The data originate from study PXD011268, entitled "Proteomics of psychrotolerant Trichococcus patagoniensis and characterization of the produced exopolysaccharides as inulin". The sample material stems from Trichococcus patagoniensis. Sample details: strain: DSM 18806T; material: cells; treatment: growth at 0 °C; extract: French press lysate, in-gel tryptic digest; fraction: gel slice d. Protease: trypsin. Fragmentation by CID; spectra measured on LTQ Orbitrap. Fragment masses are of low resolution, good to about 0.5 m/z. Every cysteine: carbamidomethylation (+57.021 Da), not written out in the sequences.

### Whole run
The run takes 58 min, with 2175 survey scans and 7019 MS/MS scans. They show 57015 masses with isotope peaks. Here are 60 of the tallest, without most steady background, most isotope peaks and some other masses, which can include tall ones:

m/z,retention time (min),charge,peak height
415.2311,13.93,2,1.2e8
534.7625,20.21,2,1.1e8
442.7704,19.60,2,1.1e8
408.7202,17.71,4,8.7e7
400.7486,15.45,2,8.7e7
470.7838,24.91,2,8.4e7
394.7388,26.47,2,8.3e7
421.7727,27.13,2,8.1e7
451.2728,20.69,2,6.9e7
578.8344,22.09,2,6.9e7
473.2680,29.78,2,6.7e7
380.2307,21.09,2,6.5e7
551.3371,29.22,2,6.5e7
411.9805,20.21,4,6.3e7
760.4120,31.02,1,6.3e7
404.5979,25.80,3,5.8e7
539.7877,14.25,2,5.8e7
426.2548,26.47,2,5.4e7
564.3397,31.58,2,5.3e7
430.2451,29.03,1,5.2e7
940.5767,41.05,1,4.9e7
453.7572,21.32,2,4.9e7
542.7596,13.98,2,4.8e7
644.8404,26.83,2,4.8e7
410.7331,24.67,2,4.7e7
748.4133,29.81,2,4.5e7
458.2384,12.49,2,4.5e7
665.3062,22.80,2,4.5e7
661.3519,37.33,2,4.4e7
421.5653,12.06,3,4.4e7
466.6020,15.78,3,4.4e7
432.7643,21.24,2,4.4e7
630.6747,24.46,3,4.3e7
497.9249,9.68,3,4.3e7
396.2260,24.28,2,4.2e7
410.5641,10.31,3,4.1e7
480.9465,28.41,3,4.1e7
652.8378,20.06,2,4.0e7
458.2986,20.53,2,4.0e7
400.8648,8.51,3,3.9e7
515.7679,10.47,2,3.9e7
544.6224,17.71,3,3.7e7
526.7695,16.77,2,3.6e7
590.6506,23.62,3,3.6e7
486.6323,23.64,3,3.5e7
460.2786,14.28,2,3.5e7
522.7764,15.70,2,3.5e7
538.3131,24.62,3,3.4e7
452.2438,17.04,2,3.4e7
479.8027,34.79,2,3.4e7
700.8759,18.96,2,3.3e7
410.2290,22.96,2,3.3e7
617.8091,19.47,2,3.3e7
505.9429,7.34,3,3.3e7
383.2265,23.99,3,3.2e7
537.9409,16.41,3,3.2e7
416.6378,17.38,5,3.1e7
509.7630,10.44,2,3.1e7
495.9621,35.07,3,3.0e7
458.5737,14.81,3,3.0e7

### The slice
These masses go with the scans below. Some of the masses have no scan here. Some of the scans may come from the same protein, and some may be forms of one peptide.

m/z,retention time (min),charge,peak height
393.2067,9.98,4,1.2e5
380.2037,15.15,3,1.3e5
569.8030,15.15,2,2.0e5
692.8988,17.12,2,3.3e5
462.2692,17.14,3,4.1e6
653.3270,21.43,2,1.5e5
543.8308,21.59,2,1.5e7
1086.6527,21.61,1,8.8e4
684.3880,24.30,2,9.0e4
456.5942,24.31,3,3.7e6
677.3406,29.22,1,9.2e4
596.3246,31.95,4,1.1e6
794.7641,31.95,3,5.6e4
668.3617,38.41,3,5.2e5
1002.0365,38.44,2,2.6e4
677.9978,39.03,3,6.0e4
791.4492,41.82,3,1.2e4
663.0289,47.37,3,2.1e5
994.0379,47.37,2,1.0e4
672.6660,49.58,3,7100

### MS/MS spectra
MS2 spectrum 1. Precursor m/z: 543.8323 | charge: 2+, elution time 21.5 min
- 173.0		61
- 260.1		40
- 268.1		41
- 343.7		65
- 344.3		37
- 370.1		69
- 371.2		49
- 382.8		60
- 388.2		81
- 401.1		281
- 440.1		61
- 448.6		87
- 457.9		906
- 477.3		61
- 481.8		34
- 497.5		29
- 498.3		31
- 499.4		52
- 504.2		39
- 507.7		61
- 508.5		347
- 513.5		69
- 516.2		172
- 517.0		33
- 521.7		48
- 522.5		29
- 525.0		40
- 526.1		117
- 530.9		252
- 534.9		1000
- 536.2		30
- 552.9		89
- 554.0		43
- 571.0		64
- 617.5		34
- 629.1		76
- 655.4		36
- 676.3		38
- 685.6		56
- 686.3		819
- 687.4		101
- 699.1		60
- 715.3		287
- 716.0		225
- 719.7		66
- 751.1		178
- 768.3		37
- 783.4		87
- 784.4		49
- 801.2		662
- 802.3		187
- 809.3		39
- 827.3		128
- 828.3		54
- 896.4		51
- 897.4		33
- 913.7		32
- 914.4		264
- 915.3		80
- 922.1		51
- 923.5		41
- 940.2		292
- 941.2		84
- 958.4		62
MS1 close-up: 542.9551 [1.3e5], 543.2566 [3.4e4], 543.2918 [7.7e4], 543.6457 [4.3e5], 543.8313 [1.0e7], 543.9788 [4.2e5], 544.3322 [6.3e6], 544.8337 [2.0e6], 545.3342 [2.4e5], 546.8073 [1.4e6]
Peaks accounted for:
173.0  b2+
260.1  y2+
268.1  b3-H2O+
370.1  y3-H2O+
388.2  y3+
401.1  b4+
440.1  b5-H2O+
448.6  y8-H2O++
457.9  y8++ or b5+
508.5  y9++
516.2  y4+
517.0  y4+ isotope
534.9  precursor-H2O++
629.1  y5+
686.3  y6+
687.4  y6+ isotope
699.1  b7+
783.4  y7-H2O+
801.2  y7+
802.3  y7+ isotope
809.3  b8-H2O+
827.3  b8+
828.3  b8+ isotope
896.4  y8-H2O+
914.4  y8+
915.3  y8+ isotope
923.5  b9-NH3+
940.2  b9+
941.2  b9+ isotope
Potential peptides:
* ATIDGLKQLK	confident, 99%

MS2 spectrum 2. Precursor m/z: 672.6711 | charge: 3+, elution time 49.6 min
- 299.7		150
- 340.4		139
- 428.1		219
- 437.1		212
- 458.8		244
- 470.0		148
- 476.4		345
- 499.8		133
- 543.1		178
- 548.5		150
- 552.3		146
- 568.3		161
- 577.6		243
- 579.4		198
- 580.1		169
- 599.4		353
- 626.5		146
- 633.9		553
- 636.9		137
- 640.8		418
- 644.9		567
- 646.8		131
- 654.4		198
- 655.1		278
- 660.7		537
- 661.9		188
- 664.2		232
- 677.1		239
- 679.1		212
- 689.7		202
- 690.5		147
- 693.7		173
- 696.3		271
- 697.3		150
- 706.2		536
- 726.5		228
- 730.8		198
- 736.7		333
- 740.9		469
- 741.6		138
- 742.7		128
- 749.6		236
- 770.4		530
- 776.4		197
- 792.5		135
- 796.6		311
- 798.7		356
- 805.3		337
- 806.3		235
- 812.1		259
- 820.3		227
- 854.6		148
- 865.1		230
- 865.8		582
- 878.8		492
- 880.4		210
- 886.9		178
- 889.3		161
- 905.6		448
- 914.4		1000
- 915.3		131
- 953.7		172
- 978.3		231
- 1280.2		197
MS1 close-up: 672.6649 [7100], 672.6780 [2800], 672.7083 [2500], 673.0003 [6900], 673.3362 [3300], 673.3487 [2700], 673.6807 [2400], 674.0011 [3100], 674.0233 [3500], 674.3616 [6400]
Peaks accounted for:
476.4  y4+
577.6  y9++
633.9  y10++
640.8  b11++
736.7  y6+
740.9  y12++
865.8  y7+
914.4  y15++
Potential peptides:
* STAFETLICKEMETVTR	confident, 99%

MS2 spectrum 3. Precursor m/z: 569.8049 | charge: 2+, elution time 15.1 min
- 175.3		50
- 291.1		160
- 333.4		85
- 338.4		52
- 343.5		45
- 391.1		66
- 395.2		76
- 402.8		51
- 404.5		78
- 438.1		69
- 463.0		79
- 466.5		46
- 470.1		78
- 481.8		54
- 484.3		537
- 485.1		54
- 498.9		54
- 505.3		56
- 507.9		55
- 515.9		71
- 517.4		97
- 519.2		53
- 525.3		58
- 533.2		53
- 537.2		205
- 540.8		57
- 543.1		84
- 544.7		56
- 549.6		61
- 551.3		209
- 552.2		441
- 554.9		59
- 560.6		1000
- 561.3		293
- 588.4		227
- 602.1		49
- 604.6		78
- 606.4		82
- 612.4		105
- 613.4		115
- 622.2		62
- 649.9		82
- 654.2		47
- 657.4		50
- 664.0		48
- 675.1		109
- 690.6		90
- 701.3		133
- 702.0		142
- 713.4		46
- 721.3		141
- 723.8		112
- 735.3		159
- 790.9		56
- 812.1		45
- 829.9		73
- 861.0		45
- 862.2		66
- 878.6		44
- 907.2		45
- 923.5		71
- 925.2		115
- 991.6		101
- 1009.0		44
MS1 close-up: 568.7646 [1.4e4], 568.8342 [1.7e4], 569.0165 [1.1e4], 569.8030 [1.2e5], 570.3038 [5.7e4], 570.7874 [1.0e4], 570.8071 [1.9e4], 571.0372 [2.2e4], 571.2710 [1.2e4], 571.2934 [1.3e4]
Peaks accounted for:
291.1  b3-H2O+
333.4  y3+
438.1  b4+
484.3  y9++
517.4  y5+
551.3  b5+
560.6  precursor-H2O++
588.4  y6+
735.3  b7+
Potential peptides:
* NGHEIAIATGR	confident, 99%

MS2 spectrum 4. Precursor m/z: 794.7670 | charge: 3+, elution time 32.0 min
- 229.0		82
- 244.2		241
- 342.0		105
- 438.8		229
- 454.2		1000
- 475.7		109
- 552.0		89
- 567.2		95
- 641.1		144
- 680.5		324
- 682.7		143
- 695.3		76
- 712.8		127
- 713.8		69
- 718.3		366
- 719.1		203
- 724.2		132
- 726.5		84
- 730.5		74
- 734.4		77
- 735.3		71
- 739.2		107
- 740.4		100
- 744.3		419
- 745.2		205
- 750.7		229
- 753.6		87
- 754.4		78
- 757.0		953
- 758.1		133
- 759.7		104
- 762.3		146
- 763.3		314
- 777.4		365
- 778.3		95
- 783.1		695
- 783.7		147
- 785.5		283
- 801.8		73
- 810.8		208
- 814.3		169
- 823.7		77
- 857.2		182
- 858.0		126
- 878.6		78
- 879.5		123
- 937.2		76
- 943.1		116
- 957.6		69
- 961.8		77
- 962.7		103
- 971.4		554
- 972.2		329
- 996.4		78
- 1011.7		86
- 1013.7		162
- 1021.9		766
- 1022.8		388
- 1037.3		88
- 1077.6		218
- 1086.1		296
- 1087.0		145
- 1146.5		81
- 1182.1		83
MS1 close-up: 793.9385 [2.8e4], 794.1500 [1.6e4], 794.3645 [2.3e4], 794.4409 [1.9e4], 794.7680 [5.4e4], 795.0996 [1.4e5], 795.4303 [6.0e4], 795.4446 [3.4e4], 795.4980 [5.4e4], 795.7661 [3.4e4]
Peaks accounted for:
726.5  y7-H2O+
739.2  b7-NH3+
744.3  y7+
745.2  y7+ isotope
757.0  y21+++
763.3  b14++
814.3  y15++
878.6  y16++
943.1  y17++
962.7  y18-H2O++
971.4  y18++
1021.9  y19++
1086.1  y20++
Potential peptides:
* NPQTGEEIQIEASKIPAFKPGK	fairly confident, 90%

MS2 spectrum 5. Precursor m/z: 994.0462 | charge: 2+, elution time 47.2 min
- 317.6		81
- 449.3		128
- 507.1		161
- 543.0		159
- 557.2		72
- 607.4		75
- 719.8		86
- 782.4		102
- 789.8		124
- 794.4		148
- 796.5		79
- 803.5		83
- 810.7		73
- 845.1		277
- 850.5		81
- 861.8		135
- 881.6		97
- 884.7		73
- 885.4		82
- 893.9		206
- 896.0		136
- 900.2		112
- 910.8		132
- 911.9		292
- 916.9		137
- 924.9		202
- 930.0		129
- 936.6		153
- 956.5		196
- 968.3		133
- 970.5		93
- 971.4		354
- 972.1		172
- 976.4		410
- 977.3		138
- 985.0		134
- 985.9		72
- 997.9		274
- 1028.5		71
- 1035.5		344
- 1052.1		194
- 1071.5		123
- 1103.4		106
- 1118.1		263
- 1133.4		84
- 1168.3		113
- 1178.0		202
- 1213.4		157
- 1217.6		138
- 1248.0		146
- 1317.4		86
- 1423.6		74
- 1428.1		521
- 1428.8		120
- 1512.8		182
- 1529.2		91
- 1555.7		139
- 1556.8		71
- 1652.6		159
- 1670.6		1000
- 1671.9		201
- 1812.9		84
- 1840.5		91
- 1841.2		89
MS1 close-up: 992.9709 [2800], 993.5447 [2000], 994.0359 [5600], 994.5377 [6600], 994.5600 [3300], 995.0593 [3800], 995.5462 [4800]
Peaks accounted for:
543.0  b6-NH3+
893.9  y17++
985.0  precursor-H2O++
1103.4  y10+
1217.6  y11+
1428.1  y13+
1555.7  b15+
1556.8  b15+ isotope
1652.6  b16-H2O+
1670.6  b16+
1812.9  a18+
Potential peptides:
* SLGSNTPINMVRATIDGLK	confident, 99%

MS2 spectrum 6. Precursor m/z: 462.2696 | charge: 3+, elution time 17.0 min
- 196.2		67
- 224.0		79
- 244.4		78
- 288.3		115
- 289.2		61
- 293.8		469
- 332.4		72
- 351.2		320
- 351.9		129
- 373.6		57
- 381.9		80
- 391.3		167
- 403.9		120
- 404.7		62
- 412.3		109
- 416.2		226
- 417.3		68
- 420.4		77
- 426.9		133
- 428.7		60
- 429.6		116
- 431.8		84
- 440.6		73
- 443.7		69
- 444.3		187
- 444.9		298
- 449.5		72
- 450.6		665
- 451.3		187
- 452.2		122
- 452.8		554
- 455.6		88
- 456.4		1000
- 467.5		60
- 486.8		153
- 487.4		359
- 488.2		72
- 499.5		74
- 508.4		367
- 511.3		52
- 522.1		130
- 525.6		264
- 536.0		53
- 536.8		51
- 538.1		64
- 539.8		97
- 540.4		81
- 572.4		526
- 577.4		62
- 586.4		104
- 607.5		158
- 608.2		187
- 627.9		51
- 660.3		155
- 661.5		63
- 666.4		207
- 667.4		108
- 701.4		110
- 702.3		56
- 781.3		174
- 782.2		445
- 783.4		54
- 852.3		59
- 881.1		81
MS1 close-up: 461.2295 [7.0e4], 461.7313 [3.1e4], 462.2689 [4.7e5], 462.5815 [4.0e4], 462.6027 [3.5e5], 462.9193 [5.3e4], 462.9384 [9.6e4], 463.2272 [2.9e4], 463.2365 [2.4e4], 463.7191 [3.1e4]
Peaks accounted for:
288.3  y2+
293.8  y5++
351.2  y6++
391.3  b7-H2O++
416.2  y3+ or y7++
451.3  y8++
456.4  precursor-H2O+++
487.4  y4+
508.4  y9++
540.4  b10-H2O++
572.4  y10++
586.4  y5+
666.4  b6-H2O+
667.4  b6-H2O+ isotope
701.4  y6+
702.3  y6+ isotope
Potential peptides:
* QLKNAEDVAKLR	confident, 99%

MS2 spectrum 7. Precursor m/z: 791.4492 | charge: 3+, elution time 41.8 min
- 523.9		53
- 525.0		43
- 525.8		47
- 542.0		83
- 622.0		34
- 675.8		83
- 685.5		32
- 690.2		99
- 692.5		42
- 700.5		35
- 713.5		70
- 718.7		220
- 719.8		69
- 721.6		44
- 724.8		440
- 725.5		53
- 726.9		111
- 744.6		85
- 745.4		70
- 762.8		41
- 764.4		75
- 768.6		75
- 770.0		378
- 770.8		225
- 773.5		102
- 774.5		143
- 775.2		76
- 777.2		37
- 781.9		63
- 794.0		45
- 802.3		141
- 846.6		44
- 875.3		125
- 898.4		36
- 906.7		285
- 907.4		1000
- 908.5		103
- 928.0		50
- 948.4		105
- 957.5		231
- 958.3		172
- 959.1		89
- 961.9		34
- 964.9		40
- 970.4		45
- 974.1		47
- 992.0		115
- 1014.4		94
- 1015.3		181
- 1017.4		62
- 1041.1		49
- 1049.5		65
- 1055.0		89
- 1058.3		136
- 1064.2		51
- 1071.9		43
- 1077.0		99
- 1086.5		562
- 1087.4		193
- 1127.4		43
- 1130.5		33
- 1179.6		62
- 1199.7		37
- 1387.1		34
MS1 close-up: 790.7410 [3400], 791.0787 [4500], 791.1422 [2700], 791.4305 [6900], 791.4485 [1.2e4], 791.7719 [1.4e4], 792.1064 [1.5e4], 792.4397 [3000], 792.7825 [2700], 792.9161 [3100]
Peaks accounted for:
542.0  b6-H2O+
622.0  y11++
724.8  y20+++
744.6  y13++
770.0  b8+
802.3  y14++
907.4  y16++
948.4  y17-H2O++
957.5  y17++
1014.4  y18++
1015.3  y9+
1058.3  y19++
1086.5  y10+
1087.4  y10+ isotope
1130.5  b11+
Potential peptides:
* SLGSNTPINM(ox)VRATIDGLKQLK	fairly confident, 90%

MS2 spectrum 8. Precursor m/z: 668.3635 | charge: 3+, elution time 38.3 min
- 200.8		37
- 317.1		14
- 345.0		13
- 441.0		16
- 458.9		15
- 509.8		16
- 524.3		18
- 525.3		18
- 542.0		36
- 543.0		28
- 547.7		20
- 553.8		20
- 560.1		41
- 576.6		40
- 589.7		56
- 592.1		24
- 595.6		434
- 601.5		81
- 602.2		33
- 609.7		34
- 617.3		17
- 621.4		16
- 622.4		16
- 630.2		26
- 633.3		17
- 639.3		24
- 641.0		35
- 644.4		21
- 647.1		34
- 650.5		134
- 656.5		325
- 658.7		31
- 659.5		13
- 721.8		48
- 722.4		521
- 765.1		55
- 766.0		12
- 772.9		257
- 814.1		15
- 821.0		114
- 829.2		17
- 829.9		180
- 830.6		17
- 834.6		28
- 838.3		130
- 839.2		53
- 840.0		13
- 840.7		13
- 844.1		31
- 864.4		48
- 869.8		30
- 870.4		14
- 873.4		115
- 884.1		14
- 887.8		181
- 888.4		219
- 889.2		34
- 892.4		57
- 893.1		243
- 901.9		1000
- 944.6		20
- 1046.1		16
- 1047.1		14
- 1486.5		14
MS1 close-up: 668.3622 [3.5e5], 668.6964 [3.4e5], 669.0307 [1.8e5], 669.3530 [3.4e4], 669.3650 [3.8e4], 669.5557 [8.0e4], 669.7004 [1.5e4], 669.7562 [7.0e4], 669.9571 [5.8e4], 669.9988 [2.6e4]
Compared with scan 7, the neutral mass is about 369.26 Da lighter. Shifted by that mass, divided by the ion's charge: scan 7's y16++ to 722.4 (y13++ here), y17++ to 772.9 (y14++ here), y18++ to 829.9 (y15++ here), y20+++ to 601.5 (y17+++ here).
Peaks accounted for:
542.0  b6-H2O+
595.6  y17-H2O+++
601.5  y17+++
722.4  y13++
772.9  y14++
821.0  y15-H2O++
829.9  y15++
844.1  b16++
873.4  y8+ or y16++
893.1  y17-H2O++
901.9  y17++
Potential peptides:
* SLGSNTPINM(ox)VRATIDGLK	fairly confident, 90%

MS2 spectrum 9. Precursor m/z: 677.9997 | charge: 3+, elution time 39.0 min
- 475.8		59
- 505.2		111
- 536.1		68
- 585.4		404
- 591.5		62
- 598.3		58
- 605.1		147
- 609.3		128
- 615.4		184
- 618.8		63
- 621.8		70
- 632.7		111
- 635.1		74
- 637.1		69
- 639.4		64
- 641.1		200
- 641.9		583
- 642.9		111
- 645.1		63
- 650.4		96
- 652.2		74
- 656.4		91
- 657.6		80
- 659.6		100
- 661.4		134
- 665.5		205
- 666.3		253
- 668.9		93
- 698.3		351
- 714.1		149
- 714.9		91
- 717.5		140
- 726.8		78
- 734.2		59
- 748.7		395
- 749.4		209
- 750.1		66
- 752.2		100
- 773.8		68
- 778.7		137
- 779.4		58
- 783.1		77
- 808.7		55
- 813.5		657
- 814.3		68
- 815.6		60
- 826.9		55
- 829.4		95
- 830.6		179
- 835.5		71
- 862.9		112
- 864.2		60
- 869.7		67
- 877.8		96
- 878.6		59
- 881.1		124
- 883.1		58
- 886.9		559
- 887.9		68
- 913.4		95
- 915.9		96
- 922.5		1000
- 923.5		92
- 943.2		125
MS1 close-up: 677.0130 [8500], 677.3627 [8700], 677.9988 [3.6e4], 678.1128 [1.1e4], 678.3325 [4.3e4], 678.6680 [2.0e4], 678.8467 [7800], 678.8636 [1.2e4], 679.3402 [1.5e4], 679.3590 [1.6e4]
Against scan 2, the neutral mass is about 15.99 Da heavier. Shared peaks include scan 2's b11++. Shifted by that mass, divided by the ion's charge: scan 2's y9++ to 585.4, y10++ to 641.9, y12++ to 748.7, y15++ to 922.5.
Peaks accounted for:
505.2  y8++
536.1  b5+
585.4  y9++
641.1  b11++
641.9  y10++
698.3  y11++
748.7  y12++
752.2  y6+
813.5  y13++
829.4  b14++
886.9  y14++
922.5  y15++
Potential peptides:
* STAFETLICKEM(ox)ETVTR	confident, 99%

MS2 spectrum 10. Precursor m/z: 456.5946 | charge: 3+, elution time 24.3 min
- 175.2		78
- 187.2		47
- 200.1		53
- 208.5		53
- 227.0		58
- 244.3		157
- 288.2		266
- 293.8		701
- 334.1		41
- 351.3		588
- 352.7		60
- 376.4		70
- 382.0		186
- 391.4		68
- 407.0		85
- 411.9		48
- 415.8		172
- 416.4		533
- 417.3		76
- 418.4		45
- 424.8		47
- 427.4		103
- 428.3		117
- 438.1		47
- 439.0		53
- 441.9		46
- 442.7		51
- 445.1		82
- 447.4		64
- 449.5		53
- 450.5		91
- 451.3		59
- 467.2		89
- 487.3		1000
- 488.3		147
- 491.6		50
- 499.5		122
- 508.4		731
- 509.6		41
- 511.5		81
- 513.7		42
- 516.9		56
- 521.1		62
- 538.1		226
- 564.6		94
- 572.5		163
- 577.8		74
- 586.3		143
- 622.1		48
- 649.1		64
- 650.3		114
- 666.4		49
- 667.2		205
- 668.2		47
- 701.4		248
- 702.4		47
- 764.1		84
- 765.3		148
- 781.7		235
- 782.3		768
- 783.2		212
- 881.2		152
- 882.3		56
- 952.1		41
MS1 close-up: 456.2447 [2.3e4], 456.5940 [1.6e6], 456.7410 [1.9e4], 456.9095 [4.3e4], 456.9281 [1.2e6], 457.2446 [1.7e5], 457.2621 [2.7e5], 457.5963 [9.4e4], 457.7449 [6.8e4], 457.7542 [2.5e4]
Relative to scan 6, this peptide measures about 17.03 Da lighter. Shared peaks include scan 6's y2+, y4+, y5+, y5++, y6+, y6++, y9++ and y10++.
Peaks accounted for:
175.2  y1+
244.3  y4++
288.2  y2+
293.8  y5++
351.3  y6++
382.0  y10+++
415.8  y7++
416.4  y3+
417.3  y3+ isotope
467.2  b4+
487.3  y4+
488.3  y4+ isotope
508.4  y9++
538.1  b5+
572.5  y10++
586.3  y5+
667.2  b6+
668.2  b6+ isotope
701.4  y6+
702.4  y6+ isotope
782.3  b7+
783.2  b7+ isotope
Potential peptides:
* (pyro)-QLKNAEDVAKLR	confident, 99%

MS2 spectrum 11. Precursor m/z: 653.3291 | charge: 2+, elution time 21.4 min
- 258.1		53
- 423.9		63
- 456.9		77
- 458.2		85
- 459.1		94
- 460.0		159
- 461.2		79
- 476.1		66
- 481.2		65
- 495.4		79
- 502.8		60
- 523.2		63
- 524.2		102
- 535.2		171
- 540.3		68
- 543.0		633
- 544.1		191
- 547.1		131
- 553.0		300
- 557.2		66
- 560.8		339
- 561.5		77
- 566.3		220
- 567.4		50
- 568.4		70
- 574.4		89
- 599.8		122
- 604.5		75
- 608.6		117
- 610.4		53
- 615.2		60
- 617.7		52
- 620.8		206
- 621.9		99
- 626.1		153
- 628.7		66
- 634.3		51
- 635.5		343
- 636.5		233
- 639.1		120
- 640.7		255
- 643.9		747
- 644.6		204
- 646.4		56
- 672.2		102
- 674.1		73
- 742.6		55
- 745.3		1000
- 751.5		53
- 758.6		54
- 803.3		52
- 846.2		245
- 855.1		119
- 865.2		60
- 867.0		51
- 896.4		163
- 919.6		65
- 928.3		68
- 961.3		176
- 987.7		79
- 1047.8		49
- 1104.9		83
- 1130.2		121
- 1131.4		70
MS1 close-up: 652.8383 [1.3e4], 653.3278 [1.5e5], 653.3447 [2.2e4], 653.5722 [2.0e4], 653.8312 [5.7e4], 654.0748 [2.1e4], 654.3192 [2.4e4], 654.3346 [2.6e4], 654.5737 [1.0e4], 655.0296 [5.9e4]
Peaks accounted for:
258.1  b3+
460.0  b5+
481.2  y8++
535.2  y4+
543.0  b6-H2O+
544.1  b6-H2O+ isotope
553.0  y10++
560.8  b6+
643.9  precursor-H2O++
745.3  y6+
846.2  y7+
961.3  y8+
Potential peptides:
* SLGSN(deam)TPINM(ox)VR	fairly confident, 90%

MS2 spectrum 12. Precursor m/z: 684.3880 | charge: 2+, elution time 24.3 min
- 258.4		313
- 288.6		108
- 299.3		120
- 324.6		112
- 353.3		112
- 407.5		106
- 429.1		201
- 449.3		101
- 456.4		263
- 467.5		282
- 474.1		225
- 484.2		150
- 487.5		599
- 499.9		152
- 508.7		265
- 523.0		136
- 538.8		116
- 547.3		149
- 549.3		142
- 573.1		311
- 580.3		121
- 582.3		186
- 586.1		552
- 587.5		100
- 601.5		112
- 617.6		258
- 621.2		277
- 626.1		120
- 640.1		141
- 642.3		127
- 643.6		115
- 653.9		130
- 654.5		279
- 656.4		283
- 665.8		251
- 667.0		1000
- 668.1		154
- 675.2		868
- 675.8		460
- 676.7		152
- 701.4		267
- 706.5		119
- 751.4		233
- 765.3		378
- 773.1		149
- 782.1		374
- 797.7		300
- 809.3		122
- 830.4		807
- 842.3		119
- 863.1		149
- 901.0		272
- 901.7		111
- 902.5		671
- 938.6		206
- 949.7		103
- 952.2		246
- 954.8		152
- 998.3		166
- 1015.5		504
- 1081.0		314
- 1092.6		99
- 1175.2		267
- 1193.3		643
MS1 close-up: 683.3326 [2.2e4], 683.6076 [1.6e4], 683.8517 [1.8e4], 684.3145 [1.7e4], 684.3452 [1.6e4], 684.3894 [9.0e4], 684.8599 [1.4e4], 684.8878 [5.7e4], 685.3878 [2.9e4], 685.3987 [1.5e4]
Same neutral mass as scan 10, in a different charge state and at about the same time. The peaks in common include scan 10's b6+, b7+, y4+, y5+ and y6+.
Peaks accounted for:
353.3  b3+
449.3  b4-H2O+
487.5  y4+
586.1  y5+
667.0  b6+
668.1  b6+ isotope
675.2  precursor-H2O++
701.4  y6+
765.3  b7-NH3+
782.1  b7+
830.4  y7+
1015.5  y9+
1193.3  b11+
Potential peptides:
* (pyro)-QLKNAEDVAKLR	confident, 99%

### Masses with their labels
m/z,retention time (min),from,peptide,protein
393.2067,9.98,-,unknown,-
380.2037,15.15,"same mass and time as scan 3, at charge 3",NGHEIAIATGR,Cof subfamily protein (Haloacid dehalogenase superfamily)/HAD superfamily hydrolase (TIGR01484 family) (A0A2T5IRB3)
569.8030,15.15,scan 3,NGHEIAIATGR,Cof subfamily protein (Haloacid dehalogenase superfamily)/HAD superfamily hydrolase (TIGR01484 family) (A0A2T5IRB3)
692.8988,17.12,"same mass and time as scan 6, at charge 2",QLKNAEDVAKLR,rpsE
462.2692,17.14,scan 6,QLKNAEDVAKLR,rpsE
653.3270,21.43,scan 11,SLGSN(deam)TPINM(ox)VR,rpsE
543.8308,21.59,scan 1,ATIDGLKQLK,rpsE
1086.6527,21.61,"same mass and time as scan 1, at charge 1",ATIDGLKQLK,rpsE
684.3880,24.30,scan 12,(pyro)-QLKNAEDVAKLR,rpsE
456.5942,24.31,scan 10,(pyro)-QLKNAEDVAKLR,rpsE
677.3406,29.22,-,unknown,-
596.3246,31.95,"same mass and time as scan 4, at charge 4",NPQTGEEIQIEASKIPAFKPGK,DNA-binding protein HU (A0A2T5ILK6)
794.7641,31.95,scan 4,NPQTGEEIQIEASKIPAFKPGK,DNA-binding protein HU (A0A2T5ILK6)
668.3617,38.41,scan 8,SLGSNTPINM(ox)VRATIDGLK,rpsE
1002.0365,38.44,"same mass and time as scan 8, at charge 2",SLGSNTPINM(ox)VRATIDGLK,rpsE
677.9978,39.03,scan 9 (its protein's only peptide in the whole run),STAFETLICKEM(ox)ETVTR,Glucitol operon activator protein GutM (A0A2T5IJG7) (rests on one peptide)
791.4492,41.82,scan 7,SLGSNTPINM(ox)VRATIDGLKQLK,rpsE
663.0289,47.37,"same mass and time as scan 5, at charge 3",SLGSNTPINMVRATIDGLK,rpsE
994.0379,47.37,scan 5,SLGSNTPINMVRATIDGLK,rpsE
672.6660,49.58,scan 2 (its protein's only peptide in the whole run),STAFETLICKEMETVTR,Glucitol operon activator protein GutM (A0A2T5IJG7) (rests on one peptide)

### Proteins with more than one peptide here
- Scans 1, 5, 6, 7, 8, 10, 11 and 12: 5 peptides of Small ribosomal subunit protein uS5 (rpsE, A0A2T5IP79). These scans cover residues 127-157 of its 166 residues.